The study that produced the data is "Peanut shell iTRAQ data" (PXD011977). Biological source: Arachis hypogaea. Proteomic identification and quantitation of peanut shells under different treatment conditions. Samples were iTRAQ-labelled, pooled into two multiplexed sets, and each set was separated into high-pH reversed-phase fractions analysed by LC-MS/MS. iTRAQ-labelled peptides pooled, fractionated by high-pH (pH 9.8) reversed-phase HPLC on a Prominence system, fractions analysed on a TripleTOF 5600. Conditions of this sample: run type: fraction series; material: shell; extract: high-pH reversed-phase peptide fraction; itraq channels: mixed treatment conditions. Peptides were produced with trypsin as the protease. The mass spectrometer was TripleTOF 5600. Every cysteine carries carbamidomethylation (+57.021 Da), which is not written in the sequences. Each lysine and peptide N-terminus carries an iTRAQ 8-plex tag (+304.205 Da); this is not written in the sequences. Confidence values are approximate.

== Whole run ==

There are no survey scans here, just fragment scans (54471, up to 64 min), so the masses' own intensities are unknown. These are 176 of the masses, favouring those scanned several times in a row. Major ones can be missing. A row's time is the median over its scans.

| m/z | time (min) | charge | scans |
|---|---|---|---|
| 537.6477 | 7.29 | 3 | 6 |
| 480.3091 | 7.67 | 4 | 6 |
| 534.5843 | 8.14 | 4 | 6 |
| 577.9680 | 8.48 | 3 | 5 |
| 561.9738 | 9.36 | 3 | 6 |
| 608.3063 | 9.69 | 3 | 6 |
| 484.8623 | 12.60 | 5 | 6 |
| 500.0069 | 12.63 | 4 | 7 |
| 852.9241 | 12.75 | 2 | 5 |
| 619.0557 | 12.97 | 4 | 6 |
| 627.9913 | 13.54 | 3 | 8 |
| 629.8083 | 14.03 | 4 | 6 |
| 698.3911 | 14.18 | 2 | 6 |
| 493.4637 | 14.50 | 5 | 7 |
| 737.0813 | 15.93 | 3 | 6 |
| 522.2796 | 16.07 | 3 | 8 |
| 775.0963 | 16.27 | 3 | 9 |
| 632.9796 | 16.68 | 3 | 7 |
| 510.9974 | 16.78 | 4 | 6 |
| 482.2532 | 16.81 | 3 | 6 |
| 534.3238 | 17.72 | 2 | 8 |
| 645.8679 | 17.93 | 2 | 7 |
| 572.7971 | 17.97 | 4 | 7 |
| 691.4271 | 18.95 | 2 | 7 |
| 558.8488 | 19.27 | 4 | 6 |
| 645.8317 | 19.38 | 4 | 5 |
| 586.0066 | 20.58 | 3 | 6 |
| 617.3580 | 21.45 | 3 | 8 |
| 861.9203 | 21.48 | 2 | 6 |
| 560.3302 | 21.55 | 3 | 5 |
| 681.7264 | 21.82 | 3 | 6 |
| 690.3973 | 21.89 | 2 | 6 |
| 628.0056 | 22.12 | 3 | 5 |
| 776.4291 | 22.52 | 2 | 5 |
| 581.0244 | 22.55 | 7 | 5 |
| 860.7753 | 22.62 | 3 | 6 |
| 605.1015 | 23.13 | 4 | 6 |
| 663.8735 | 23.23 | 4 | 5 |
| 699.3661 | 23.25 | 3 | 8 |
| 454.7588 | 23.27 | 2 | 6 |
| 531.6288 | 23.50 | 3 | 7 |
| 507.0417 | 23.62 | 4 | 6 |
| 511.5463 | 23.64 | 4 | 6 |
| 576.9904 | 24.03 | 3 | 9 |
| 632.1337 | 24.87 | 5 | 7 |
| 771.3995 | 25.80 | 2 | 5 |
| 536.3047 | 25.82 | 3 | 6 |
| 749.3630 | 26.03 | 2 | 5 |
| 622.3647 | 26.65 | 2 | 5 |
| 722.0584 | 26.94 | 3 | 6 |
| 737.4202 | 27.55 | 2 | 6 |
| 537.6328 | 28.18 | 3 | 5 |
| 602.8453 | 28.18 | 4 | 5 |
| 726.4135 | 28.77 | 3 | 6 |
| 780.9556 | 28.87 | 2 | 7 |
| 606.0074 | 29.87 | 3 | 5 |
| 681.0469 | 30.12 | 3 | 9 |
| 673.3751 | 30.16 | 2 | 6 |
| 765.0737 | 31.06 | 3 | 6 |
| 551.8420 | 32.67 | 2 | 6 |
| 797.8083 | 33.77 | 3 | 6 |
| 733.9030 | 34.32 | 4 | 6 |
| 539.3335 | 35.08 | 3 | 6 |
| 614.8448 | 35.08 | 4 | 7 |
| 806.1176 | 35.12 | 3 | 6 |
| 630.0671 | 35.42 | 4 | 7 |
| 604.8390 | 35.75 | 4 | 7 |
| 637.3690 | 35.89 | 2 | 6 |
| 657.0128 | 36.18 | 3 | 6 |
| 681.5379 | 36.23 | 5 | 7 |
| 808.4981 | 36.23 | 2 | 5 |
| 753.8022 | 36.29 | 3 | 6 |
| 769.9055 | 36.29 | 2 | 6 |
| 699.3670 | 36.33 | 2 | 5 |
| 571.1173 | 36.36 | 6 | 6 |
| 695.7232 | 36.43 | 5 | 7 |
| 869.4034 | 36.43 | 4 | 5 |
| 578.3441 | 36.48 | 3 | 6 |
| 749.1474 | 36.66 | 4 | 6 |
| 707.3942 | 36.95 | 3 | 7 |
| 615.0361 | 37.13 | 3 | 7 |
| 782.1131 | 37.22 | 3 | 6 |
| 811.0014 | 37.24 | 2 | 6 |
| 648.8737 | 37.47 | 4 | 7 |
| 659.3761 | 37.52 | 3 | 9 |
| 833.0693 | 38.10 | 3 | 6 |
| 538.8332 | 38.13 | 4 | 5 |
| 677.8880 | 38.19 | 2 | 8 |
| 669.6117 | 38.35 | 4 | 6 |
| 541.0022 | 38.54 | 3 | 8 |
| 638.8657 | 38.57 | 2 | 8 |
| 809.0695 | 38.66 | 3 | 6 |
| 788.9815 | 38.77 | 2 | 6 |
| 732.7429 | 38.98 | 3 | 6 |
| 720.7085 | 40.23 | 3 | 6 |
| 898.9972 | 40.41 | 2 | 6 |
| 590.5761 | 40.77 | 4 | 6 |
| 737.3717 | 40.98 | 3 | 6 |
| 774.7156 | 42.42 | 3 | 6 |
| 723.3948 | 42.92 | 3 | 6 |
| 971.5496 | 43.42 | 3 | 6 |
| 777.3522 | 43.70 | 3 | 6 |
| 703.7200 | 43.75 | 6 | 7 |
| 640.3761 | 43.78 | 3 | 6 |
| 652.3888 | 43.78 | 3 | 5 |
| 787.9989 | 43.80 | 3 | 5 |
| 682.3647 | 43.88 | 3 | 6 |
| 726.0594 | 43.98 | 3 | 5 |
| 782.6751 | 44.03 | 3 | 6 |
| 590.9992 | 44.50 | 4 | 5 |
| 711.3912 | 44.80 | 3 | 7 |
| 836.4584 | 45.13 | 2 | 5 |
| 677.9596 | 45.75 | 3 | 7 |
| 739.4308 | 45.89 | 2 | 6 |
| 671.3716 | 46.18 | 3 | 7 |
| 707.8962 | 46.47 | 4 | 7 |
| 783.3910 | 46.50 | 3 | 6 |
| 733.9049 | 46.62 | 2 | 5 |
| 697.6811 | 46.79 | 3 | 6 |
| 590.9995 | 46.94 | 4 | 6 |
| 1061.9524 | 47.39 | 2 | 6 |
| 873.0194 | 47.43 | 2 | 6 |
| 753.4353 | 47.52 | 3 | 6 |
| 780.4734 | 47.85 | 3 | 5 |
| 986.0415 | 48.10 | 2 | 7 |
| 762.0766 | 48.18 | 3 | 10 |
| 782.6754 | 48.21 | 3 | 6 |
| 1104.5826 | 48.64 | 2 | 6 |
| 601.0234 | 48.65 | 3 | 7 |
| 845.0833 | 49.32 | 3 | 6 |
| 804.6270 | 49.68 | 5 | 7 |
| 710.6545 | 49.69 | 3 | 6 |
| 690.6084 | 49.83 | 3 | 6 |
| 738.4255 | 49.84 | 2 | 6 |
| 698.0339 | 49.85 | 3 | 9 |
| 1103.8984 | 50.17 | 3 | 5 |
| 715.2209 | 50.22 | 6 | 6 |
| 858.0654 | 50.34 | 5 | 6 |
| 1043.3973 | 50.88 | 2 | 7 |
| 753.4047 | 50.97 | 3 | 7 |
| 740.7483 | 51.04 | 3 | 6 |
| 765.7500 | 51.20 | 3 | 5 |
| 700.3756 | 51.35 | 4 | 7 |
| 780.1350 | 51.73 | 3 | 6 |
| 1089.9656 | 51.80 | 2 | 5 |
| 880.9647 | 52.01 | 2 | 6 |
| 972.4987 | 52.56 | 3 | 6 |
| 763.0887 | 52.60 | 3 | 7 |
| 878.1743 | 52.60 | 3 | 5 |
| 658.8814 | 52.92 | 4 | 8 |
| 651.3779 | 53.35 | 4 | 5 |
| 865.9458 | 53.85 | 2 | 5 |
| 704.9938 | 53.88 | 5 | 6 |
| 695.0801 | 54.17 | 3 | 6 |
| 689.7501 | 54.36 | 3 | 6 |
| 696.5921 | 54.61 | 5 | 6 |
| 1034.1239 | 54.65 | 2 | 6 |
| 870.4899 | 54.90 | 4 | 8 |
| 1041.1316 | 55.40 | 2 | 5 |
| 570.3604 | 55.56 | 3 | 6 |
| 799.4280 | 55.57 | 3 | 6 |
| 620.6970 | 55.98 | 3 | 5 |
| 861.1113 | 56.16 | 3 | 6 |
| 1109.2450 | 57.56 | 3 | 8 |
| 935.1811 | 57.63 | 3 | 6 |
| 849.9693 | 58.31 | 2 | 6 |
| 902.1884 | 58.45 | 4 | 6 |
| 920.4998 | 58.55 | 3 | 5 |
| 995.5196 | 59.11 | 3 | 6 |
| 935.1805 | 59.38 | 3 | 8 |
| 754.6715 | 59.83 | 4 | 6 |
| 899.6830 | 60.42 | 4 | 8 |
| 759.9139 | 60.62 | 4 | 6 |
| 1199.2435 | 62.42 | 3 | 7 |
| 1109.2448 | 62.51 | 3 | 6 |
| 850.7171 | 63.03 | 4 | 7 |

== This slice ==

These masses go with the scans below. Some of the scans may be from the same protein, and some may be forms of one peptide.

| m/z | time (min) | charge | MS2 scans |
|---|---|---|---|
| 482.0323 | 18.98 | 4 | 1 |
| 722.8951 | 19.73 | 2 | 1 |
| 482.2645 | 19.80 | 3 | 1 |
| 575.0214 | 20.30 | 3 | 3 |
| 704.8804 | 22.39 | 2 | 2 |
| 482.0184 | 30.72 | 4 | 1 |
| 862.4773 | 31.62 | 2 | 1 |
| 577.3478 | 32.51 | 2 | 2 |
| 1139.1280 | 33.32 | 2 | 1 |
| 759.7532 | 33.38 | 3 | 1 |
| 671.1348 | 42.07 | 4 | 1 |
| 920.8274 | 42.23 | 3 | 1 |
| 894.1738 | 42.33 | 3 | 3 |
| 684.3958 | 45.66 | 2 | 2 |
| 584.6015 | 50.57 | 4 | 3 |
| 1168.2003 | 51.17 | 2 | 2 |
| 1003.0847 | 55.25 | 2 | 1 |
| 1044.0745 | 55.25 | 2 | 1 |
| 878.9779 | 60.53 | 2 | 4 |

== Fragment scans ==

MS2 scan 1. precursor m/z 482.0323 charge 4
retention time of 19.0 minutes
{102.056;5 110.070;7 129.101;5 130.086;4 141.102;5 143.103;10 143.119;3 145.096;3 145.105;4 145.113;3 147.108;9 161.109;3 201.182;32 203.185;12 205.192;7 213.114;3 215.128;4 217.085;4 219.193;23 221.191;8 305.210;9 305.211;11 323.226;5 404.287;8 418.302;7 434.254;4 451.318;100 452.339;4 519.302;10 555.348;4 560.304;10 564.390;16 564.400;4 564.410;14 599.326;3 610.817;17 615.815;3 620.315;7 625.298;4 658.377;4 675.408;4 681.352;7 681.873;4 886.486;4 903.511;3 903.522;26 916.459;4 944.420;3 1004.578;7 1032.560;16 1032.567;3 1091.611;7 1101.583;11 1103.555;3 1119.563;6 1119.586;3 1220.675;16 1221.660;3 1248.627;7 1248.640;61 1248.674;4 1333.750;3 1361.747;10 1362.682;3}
Leading candidate: VDRLDESELLK
Estimated probability: 99%
From: C2H2-type domain-containing protein (Ahy_A07g033220, A0A445C8I5)
Peaks accounted for: 451.318: y1, 564.400: y2, 404.287: b1, 519.302: b2, 675.408: b3, 903.522: b5, 1032.560: b6, 1119.586: b7, 560.304: b7++, 1248.640: b8, 1361.747: b9, 681.352: b9++, 1004.578: y6-H2O, 658.377: b3-NH3, 886.486: b5-NH3, 1101.583: b7-H2O, 615.815: b8-H2O++, 102.056: Imm-E, 305.211: cleaved tag

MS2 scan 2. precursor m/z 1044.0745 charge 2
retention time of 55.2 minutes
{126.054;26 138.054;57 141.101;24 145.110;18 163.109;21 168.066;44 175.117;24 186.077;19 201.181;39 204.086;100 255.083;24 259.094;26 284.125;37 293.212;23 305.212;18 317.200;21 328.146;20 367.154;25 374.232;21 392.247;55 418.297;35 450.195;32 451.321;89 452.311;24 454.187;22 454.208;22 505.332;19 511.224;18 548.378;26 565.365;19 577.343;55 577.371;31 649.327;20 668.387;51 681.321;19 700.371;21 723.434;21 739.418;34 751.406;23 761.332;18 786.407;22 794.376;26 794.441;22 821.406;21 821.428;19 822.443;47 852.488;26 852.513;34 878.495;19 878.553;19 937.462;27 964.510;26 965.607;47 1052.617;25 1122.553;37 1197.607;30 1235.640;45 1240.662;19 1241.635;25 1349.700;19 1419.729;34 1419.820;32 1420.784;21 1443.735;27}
Leading candidate: SLYALISVDEDAAFLR
Estimated probability: 99%
From: Acyl-coenzyme A oxidase (Ahy_A03g015158, A0A445DZS7)
Peaks accounted for: 175.117: y1, 577.343: y5, 821.406: y7, 1122.553: y10, 1235.640: y11, 1419.729: y13, 392.247: b1, 505.332: b2, 668.387: b3, 739.418: b4, 852.513: b5, 965.607: b6, 1052.617: b7, 305.212: cleaved tag

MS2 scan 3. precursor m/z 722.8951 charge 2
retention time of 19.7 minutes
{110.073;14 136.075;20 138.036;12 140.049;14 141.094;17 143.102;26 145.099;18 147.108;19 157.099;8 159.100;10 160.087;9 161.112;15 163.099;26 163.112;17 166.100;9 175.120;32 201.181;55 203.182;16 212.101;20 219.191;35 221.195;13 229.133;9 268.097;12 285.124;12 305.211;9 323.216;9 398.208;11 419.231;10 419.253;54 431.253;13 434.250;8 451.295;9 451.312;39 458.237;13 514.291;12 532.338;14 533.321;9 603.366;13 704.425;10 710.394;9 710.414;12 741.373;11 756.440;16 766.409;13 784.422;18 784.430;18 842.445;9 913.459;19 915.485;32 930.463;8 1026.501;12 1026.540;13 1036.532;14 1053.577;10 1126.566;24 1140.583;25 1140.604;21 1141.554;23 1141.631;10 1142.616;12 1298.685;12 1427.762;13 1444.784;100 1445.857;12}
Leading candidate: NLATAYNFAR
Estimated probability: 99%
From: Coatomer subunit alpha (Ahy_A09g042704, A0A445BGN3)
Peaks accounted for: 175.120: y1, 741.373: y6, 913.459: y8, 1026.540: y9, 419.253: b1, 532.338: b2, 603.366: b3, 704.425: b4, 229.133: y2-NH3, 1444.784: prec, 136.075: Imm-Y, 305.211: cleaved tag

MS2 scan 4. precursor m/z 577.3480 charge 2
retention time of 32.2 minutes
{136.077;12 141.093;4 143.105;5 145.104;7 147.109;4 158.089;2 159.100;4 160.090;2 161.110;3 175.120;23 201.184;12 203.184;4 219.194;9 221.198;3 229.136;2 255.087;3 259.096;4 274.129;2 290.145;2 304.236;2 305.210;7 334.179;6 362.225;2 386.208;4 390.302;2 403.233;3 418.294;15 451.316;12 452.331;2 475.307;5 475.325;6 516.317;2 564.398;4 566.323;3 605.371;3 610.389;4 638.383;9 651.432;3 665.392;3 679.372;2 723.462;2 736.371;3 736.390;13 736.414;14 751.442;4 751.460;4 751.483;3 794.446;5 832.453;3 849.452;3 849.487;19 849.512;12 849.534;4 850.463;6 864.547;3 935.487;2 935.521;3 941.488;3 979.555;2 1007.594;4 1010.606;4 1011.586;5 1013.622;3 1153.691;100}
Leading candidate: IGYLLDR
Estimated probability: 99%
From: Acyl-coenzyme A oxidase (Ahy_A03g015158, A0A445DZS7)
Peaks accounted for: 175.120: y1, 290.145: y2, 403.233: y3, 516.317: y4, 679.372: y5, 736.390: y6, 418.294: b1, 475.325: b2, 638.383: b3, 751.460: b4, 864.547: b5, 386.208: y3-NH3, 390.302: a1, 610.389: a3, 1153.691: prec, 136.077: Imm-Y, 305.210: cleaved tag

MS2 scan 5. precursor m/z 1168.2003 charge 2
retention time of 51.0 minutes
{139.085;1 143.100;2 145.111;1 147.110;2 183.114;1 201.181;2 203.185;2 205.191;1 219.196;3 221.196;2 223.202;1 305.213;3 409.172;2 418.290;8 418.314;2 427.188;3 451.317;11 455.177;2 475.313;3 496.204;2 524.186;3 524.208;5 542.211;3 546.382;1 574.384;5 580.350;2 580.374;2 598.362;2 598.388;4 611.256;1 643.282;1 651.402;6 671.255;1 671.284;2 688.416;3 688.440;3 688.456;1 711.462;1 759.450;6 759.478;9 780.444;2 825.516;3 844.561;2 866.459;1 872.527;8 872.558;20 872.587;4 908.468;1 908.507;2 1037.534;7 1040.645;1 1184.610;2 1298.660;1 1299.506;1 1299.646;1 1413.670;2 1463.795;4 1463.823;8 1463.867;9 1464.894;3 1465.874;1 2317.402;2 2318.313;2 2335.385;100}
Leading candidate: IGVNAIPAIEEVNIFK
Estimated probability: 99%
From: Nascent polypeptide-associated complex subunit beta (Ahy_A03g016874, A0A445E4V3)
Peaks accounted for: 451.317: y1, 598.388: y2, 711.462: y3, 825.516: y4, 1463.823: y10, 418.290: b1, 475.313: b2, 574.384: b3, 688.440: b4, 759.478: b5, 872.558: b6, 1040.645: b8, 580.374: y2-H2O, 780.444: y11-NH3++, 546.382: a3, 844.561: a6, 2335.385: prec, 305.213: cleaved tag

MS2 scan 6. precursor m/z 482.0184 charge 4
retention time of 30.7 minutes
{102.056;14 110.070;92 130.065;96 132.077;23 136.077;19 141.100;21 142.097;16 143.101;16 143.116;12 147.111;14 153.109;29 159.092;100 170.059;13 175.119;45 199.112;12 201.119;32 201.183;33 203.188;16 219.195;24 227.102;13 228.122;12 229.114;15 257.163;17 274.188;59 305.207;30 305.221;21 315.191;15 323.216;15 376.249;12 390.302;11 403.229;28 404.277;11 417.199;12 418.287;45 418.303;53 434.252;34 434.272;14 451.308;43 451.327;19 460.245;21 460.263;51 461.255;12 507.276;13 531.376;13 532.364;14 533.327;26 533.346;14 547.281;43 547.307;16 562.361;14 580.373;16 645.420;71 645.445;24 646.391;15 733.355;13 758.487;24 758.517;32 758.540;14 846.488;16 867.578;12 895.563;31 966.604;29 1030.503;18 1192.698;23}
Leading candidate: ILNLHAPEWSGEVR
Estimated probability: 99%
From: DNA repair RAD52-like protein (Ahy_B03g067332, A0A445A6K5)
Peaks accounted for: 175.119: y1, 274.188: y2, 403.229: y3, 460.245: y4, 547.281: y5, 733.355: y6, 1030.503: y9, 418.303: b1, 531.376: b2, 645.420: b3, 758.517: b4, 895.563: b5, 966.604: b6, 1192.698: b8, 257.163: y2-NH3, 390.302: a1, 227.102: int PE, 102.056: Imm-E, 110.070: Imm-H, 159.092: Imm-W

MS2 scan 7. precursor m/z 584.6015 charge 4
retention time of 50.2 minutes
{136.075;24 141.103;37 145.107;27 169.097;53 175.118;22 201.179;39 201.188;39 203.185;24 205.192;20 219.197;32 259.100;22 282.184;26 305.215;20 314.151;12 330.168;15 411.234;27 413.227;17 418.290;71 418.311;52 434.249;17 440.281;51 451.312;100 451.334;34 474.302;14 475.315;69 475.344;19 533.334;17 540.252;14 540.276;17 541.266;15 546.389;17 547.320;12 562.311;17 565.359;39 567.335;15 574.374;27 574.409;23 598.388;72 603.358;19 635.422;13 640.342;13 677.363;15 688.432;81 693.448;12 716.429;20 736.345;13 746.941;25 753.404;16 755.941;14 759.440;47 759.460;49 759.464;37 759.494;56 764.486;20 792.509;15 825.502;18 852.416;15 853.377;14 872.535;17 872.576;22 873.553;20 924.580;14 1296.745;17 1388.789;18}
Same neutral mass as scan 5, at another charge. Shared peaks include scan 5's b1, b2, b3, b4, b5, y1, y2 and y4.
Leading candidate: IGVNAIPAIEEVNIFK
Estimated probability: 99%
From: Nascent polypeptide-associated complex subunit beta (Ahy_A03g016874, A0A445E4V3)
Peaks accounted for: 451.312: y1, 598.388: y2, 825.502: y4, 924.580: y5, 418.290: b1, 475.315: b2, 574.374: b3, 688.432: b4, 759.464: b5, 872.535: b6, 546.389: a3

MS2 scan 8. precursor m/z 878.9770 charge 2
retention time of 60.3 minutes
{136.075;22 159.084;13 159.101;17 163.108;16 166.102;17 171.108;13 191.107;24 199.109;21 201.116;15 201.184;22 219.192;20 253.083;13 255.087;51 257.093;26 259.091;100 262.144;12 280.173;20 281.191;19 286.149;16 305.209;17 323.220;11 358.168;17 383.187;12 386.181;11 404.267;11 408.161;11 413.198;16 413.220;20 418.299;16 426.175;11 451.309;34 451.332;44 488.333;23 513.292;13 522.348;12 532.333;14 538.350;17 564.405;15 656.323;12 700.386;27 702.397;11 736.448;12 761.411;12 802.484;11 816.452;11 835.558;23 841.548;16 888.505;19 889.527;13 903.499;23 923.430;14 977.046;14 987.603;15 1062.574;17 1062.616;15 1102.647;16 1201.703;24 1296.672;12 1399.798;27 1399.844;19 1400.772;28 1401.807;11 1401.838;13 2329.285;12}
Leading candidate: not identified

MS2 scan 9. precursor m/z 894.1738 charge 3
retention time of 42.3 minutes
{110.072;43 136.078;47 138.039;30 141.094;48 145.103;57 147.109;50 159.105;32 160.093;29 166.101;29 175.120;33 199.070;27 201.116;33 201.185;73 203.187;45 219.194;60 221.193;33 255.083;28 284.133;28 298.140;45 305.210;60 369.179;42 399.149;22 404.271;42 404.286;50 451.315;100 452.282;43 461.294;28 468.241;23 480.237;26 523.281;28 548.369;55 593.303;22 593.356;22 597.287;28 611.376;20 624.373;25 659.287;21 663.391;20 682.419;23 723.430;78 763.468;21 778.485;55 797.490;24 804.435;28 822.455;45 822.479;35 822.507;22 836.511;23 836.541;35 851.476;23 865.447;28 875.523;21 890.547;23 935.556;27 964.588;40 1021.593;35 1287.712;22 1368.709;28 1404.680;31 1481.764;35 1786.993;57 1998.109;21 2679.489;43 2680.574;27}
Leading candidate: FTLGQGELAAGLDHGIITMK
Estimated probability: 90%
From: peptidylprolyl isomerase (Ahy_A06g030833, A0A445CXL3)
Peaks accounted for: 451.315: y1, 822.479: y13++, 452.282: b1, 723.430: b4, 851.476: b5, 1998.109: b17, 778.485: y4-H2O, 110.072: Imm-H, 305.210: cleaved tag

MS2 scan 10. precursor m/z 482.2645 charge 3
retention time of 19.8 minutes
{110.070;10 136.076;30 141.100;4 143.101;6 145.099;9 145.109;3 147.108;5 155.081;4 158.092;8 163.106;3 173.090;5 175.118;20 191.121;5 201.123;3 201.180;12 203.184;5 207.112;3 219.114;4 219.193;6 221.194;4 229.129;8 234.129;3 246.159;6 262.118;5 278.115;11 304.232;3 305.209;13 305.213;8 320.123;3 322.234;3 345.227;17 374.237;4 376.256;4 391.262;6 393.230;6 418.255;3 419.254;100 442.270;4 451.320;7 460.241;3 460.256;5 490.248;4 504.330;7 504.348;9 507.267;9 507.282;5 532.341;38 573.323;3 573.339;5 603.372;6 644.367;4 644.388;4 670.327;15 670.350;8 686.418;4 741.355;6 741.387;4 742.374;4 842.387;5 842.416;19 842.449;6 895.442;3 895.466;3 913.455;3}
Same neutral mass as scan 3, in a different charge state and at about the same time. Recurring here: scan 3's b1, b2, b3, y1, y6 and y8.
Leading candidate: NLATAYNFAR
Estimated probability: 99%
From: Coatomer subunit alpha (Ahy_A09g042704, A0A445BGN3)
Peaks accounted for: 175.118: y1, 246.159: y2, 393.230: y3, 507.267: y4, 670.327: y5, 741.355: y6, 842.416: y7, 913.455: y8, 419.254: b1, 532.341: b2, 603.372: b3, 158.092: y1-NH3, 229.129: y2-NH3, 490.248: y4-NH3, 895.442: y8-H2O, 686.418: b4-H2O, 391.262: a1, 504.348: a2, 155.081: int AT-H2O, 173.090: int AT, 219.114: int FA, 262.118: int NF, 278.115: int YN, 136.076: Imm-Y, 305.213: cleaved tag

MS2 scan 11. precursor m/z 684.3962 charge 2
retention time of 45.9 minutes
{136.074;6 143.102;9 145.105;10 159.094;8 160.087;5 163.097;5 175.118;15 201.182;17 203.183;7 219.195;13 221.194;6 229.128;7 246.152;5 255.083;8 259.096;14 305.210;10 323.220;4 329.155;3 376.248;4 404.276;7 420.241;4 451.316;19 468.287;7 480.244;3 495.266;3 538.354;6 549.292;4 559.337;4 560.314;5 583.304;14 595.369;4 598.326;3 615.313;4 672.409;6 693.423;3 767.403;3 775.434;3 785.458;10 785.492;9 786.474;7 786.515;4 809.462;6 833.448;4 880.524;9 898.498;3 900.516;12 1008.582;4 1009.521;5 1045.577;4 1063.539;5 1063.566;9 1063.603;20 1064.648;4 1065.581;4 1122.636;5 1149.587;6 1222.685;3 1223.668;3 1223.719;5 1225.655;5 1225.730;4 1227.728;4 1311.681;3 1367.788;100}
Leading candidate: YDLLAELAR
Estimated probability: 99%
From: ABC transporter G family member (Ahy_B08g094432, A0A444Y907)
Peaks accounted for: 175.118: y1, 246.152: y2, 672.409: y6, 785.492: y7, 900.516: y8, 583.304: b2, 809.462: b4, 880.524: b5, 1122.636: b7, 229.128: y2-NH3, 1367.788: prec, 136.074: Imm-Y

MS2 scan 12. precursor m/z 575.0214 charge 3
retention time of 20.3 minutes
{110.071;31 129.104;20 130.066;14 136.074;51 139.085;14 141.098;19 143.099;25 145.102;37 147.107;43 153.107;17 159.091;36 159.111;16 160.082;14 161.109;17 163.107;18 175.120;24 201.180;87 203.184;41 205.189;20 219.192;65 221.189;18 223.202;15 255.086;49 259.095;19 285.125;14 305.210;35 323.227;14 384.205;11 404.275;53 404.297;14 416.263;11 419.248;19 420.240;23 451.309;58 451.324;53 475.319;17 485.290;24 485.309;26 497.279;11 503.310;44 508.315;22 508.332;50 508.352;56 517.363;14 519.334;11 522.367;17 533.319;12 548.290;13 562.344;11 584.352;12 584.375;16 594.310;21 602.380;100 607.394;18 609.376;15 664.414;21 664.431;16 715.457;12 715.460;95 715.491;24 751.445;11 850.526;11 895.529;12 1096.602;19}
Leading candidate: PTVLIGSSGVGK
Estimated probability: 80%
From: Malic enzyme (Ahy_A05g023259, A0A445D2W2), if the peptide is right
Peaks accounted for: 451.324: y1, 508.332: y2, 664.431: y4, 895.529: y7, 503.310: b2, 602.380: b3, 715.460: b4, 485.309: b2-H2O, 584.375: b3-H2O, 475.319: a2, 305.210: cleaved tag

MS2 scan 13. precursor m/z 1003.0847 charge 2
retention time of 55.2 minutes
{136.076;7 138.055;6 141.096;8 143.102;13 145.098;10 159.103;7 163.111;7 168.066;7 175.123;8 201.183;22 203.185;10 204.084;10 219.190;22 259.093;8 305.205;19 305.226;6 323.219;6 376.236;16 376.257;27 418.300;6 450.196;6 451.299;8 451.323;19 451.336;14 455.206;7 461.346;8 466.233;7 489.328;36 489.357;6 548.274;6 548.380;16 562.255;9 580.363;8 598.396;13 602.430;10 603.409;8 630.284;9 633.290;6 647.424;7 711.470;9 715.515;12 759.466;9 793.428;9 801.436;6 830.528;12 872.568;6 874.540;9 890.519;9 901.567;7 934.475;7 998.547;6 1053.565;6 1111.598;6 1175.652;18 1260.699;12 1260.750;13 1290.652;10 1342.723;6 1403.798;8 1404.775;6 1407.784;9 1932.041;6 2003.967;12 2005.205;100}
Leading candidate: AIIIDATEYIFK
Estimated probability: 90%
From: Coatomer subunit alpha (Ahy_A09g042704, A0A445BGN3)
Peaks accounted for: 451.323: y1, 598.396: y2, 711.470: y3, 874.540: y4, 1175.652: y7, 1403.798: y9, 376.257: b1, 489.328: b2, 602.430: b3, 715.515: b4, 830.528: b5, 901.567: b6, 1407.784: b10, 461.346: a2, 2005.205: prec, 136.076: Imm-Y

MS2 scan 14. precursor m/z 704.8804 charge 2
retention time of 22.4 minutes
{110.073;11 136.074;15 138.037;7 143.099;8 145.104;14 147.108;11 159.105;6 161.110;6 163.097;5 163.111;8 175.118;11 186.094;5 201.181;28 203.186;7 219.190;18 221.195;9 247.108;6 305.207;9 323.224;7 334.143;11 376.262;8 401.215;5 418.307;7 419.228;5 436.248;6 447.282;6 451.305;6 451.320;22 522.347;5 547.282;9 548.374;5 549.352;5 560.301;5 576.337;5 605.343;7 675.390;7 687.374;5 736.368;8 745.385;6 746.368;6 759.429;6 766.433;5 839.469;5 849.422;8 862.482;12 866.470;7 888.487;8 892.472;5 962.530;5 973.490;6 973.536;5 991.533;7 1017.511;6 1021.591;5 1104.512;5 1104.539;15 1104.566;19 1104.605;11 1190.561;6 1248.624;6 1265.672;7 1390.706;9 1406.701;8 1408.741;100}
Leading candidate: SELLDEVGSR
Estimated probability: 75%
From: BRO1 domain-containing protein (Ahy_A03g010145, A0A445DL74), if the peptide is right
Peaks accounted for: 175.118: y1, 547.282: y5, 888.487: y8, 1017.511: y9, 862.482: b5, 991.533: b6, 401.215: y4-NH3

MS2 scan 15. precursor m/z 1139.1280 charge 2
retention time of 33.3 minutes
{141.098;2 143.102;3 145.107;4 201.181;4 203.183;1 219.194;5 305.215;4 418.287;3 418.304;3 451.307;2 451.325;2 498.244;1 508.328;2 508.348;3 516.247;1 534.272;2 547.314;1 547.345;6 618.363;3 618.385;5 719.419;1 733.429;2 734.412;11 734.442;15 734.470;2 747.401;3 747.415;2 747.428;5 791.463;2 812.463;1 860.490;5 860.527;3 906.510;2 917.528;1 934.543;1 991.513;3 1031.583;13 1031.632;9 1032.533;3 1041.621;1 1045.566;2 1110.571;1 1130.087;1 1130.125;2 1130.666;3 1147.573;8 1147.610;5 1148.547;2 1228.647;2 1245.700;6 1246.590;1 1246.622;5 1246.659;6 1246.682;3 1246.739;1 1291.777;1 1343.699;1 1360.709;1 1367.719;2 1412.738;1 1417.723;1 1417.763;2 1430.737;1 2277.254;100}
Leading candidate: LEAELGDDVPSLPEGK
Estimated probability: 99%
From: Coatomer subunit alpha (Ahy_A09g042704, A0A445BGN3)
Peaks accounted for: 451.325: y1, 508.348: y2, 734.442: y4, 934.543: y6, 1130.666: y8, 1245.700: y9, 1360.709: y10, 1417.763: y11, 418.304: b1, 547.345: b2, 618.385: b3, 747.415: b4, 860.490: b5, 917.528: b6, 1032.533: b7, 1147.573: b8, 1246.659: b9, 1343.699: b10, 1430.737: b11, 1228.647: b9-H2O, 1412.738: b11-H2O, 1130.125: prec-H2O++, 2277.254: prec, 305.215: cleaved tag

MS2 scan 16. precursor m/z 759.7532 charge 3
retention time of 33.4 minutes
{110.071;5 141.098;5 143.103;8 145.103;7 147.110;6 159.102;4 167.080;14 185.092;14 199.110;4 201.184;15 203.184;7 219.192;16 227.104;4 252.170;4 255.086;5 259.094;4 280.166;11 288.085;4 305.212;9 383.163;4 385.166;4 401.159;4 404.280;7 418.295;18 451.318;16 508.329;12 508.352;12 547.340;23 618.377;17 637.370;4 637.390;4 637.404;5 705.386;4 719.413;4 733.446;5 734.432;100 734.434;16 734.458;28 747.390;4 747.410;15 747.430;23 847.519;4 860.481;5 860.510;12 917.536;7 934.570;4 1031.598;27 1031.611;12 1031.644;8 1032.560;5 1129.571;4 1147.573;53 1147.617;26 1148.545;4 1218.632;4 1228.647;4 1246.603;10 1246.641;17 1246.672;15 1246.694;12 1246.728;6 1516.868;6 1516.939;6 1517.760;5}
Same neutral mass as scan 15, in a different charge state and at about the same time. Recurring here: scan 15's b3, b4, b5, b6, b8, b9, y1 and y4.
Leading candidate: LEAELGDDVPSLPEGK
Estimated probability: 99%
From: Coatomer subunit alpha (Ahy_A09g042704, A0A445BGN3)
Peaks accounted for: 451.318: y1, 637.390: y3, 734.434: y4, 847.519: y5, 934.570: y6, 1031.598: y7, 418.295: b1, 547.340: b2, 618.377: b3, 747.410: b4, 860.510: b5, 917.536: b6, 1032.560: b7, 1147.573: b8, 1246.641: b9, 1129.571: b8-H2O, 1228.647: b9-H2O, 288.085: int GDD, 305.212: cleaved tag

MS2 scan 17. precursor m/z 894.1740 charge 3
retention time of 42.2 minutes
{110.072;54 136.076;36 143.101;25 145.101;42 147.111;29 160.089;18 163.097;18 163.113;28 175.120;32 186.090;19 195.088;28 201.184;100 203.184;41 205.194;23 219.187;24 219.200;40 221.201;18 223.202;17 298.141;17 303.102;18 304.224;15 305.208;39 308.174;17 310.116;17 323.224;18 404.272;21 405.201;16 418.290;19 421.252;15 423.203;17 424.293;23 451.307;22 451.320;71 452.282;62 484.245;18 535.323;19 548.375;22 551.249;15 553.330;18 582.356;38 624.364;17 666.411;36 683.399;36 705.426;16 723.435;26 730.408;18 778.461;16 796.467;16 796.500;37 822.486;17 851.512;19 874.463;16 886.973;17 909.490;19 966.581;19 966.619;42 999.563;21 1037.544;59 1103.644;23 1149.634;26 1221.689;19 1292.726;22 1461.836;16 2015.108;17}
Same precursor as scan 9 and at about the same time. Recurring here: scan 9's b1, b4, y1 and y13++.
Leading candidate: FTLGQGELAAGLDHGIITMK
Estimated probability: 99%
From: peptidylprolyl isomerase (Ahy_A06g030833, A0A445CXL3)
Peaks accounted for: 451.320: y1, 582.356: y2, 683.399: y3, 796.500: y4, 966.581: y6, 1103.644: y7, 730.408: y11++, 822.486: y13++, 2015.108: y17, 452.282: b1, 553.330: b2, 666.411: b3, 723.435: b4, 1037.544: b7, 1221.689: b9, 1292.726: b10, 999.563: b17++, 535.323: b2-H2O, 705.426: b4-H2O, 424.293: a1, 308.174: int HGI, 310.116: int DHG, 423.203: int GLDH, 110.072: Imm-H

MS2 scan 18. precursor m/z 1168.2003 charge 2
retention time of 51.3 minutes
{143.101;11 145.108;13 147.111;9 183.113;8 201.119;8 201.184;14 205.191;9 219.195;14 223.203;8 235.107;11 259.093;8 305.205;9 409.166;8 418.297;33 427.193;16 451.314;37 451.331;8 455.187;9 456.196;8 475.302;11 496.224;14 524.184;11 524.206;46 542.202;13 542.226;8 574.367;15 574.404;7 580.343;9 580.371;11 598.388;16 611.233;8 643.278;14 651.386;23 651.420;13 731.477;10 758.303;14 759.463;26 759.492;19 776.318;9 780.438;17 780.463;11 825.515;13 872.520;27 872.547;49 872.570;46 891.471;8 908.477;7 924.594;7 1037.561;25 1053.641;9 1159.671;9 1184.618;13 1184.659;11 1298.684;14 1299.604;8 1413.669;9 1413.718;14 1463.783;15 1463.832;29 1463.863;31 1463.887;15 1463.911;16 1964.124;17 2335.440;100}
The same precursor as scan 5 and at about the same time. The peaks in common include that scan's b1, b5, b6, y1, y2, y4 and y10.
Leading candidate: IGVNAIPAIEEVNIFK
Estimated probability: 99%
From: Nascent polypeptide-associated complex subunit beta (Ahy_A03g016874, A0A445E4V3)
Peaks accounted for: 451.314: y1, 598.388: y2, 825.515: y4, 924.594: y5, 1053.641: y6, 1463.832: y10, 418.297: b1, 759.463: b5, 872.547: b6, 780.463: y11-NH3++, 731.477: a5, 1159.671: prec-NH3++

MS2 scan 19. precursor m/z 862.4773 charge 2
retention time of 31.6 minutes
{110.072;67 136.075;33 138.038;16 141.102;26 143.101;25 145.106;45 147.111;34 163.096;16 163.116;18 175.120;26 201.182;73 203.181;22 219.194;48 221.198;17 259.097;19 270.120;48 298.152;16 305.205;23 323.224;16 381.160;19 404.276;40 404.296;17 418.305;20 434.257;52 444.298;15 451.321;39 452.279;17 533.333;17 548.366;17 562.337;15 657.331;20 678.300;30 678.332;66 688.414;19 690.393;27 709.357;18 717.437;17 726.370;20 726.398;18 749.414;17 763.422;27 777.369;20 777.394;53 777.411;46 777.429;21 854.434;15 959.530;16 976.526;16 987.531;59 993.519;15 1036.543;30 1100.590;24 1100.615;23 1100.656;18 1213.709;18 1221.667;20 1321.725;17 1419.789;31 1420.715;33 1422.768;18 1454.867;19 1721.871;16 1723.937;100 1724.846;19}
Leading candidate: VVGQSADLFSLQR
Estimated probability: 55%
From: Uncharacterized protein (Ahy_B03g063492, A0A444ZXB3), if the peptide is right
Peaks accounted for: 175.120: y1, 1036.543: y9, 404.276: b1, 1221.667: b9

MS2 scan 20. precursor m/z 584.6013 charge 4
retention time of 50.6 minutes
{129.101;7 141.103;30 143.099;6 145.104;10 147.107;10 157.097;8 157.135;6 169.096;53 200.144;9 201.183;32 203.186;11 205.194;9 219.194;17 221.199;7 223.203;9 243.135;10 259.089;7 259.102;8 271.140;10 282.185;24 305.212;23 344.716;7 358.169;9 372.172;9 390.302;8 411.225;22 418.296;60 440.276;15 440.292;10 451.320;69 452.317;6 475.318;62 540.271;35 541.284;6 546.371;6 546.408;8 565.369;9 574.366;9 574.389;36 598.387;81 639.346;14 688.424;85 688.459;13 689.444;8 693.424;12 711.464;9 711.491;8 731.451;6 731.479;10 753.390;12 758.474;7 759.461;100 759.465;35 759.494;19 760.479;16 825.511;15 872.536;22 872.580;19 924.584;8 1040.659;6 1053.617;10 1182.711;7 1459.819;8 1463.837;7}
The same precursor as scan 7 and at about the same time. Shared peaks include scan 7's b2, b4, b5, b6, y1, y2, y4 and y5.
Leading candidate: IGVNAIPAIEEVNIFK
Estimated probability: 99%
From: Nascent polypeptide-associated complex subunit beta (Ahy_A03g016874, A0A445E4V3)
Peaks accounted for: 451.320: y1, 598.387: y2, 711.464: y3, 825.511: y4, 924.584: y5, 1053.617: y6, 1463.837: y10, 418.296: b1, 475.318: b2, 574.389: b3, 688.424: b4, 759.465: b5, 872.536: b6, 1040.659: b8, 390.302: a1, 129.101: int GV-CO, 141.103: int PA-CO, 157.097: int GV, 169.096: int PA, 243.135: int IE, 271.140: int GVN, 411.225: int PAIE, 305.212: cleaved tag

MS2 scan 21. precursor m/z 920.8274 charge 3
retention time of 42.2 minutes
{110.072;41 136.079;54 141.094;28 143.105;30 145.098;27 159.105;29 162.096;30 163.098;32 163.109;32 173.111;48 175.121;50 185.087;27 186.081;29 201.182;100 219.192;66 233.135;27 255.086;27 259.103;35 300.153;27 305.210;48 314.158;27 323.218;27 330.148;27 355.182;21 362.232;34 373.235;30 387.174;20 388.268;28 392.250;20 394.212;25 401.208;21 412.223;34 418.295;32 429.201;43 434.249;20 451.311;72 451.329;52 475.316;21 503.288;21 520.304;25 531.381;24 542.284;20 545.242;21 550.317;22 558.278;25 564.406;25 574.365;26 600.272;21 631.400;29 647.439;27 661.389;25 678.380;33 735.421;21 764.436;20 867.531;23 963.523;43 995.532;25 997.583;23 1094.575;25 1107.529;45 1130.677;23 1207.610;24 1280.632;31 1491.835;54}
Leading candidate: ILACLGPM[+15.9949]DLTRVSATCRHLR
Estimated probability: 20%
Next best: SGAWDDNGVFIYTTLNHIK as its M+1 isotope - 20%; SGAWDDN[+0.9840]GVFIYTTLNHIK - 15%
Peaks accounted for, assuming the first: 175.121: y1, 735.421: y12++, 418.295: b1, 531.381: b2, 110.072: Imm-H, 305.210: cleaved tag

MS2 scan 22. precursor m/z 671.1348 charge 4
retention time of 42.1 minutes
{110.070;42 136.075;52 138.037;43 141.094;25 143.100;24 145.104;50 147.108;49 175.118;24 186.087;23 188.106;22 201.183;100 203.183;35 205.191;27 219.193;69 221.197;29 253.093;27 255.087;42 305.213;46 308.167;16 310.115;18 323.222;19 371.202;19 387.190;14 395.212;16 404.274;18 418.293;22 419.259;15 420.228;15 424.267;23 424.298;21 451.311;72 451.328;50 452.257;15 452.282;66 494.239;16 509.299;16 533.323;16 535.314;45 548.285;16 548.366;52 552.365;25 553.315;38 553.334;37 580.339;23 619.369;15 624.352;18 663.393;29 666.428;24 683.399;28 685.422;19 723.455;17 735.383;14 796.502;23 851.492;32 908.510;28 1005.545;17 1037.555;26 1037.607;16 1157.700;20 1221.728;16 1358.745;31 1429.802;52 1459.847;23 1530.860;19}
Leading candidate: FTLGQGELAAGLDHGIITMK as its M+1 isotope
Estimated probability: 98%
From: peptidylprolyl isomerase (Ahy_A06g030833, A0A445CXL3)
Peaks accounted for: 451.311: y1, 683.399: y3, 796.502: y4, 1459.847: y11, 1530.860: y12, 452.282: b1, 553.334: b2, 851.492: b5, 908.510: b6, 1037.555: b7, 535.314: b2-H2O, 310.115: int DHG, 110.070: Imm-H, 305.213: cleaved tag

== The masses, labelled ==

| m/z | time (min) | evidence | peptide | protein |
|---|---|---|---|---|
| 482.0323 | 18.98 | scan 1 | VDRLDESELLK | C2H2-type domain-containing protein (A0A445C8I5) |
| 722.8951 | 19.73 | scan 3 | NLATAYNFAR | Coatomer subunit alpha (A0A445BGN3) |
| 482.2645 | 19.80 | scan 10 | NLATAYNFAR | Coatomer subunit alpha (A0A445BGN3) |
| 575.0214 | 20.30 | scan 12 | PTVLIGSSGVGK (uncertain) | Malic enzyme (A0A445D2W2), if the peptide is right |
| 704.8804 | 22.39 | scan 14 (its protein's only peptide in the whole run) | SELLDEVGSR (uncertain) | BRO1 domain-containing protein (A0A445DL74), if the peptide is right (rests on one peptide) |
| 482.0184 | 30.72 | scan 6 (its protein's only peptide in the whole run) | ILNLHAPEWSGEVR | DNA repair RAD52-like protein (A0A445A6K5) (rests on one peptide) |
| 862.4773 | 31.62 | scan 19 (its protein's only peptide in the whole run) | VVGQSADLFSLQR (uncertain) | Uncharacterized protein (A0A444ZXB3), if the peptide is right (rests on one peptide) |
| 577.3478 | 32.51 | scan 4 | IGYLLDR | Acyl-coenzyme A oxidase (A0A445DZS7) |
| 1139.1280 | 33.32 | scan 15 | LEAELGDDVPSLPEGK | Coatomer subunit alpha (A0A445BGN3) |
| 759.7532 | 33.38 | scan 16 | LEAELGDDVPSLPEGK | Coatomer subunit alpha (A0A445BGN3) |
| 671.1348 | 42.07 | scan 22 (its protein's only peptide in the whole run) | FTLGQGELAAGLDHGIITMK as its M+1 isotope | peptidylprolyl isomerase (A0A445CXL3) (rests on one peptide) |
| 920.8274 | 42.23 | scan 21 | ILACLGPM[+15.9949]DLTRVSATCRHLR (only a guess) | - |
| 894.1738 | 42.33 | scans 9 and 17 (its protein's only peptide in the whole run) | FTLGQGELAAGLDHGIITMK | peptidylprolyl isomerase (A0A445CXL3) (rests on one peptide) |
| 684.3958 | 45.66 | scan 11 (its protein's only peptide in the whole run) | YDLLAELAR | ABC transporter G family member (A0A444Y907) (rests on one peptide) |
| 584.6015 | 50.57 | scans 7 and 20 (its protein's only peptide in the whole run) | IGVNAIPAIEEVNIFK | Nascent polypeptide-associated complex subunit beta (A0A445E4V3) (rests on one peptide) |
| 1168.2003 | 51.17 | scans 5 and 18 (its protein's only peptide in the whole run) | IGVNAIPAIEEVNIFK | Nascent polypeptide-associated complex subunit beta (A0A445E4V3) (rests on one peptide) |
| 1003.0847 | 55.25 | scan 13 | AIIIDATEYIFK | Coatomer subunit alpha (A0A445BGN3) |
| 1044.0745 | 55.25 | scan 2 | SLYALISVDEDAAFLR | Acyl-coenzyme A oxidase (A0A445DZS7) |
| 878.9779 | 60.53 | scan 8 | unknown | - |

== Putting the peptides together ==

- Scans 2 and 4: 2 peptides of Acyl-coenzyme A oxidase (Ahy_A03g015158, A0A445DZS7). These scans cover residues 111-117 and 606-621 of its 680 residues.
- Scans 3, 10, 13, 15 and 16: 3 peptides of Coatomer subunit alpha (Ahy_A09g042704, A0A445BGN3). These scans cover residues 590-601, 775-790 and 1109-1118 of its 1217 residues.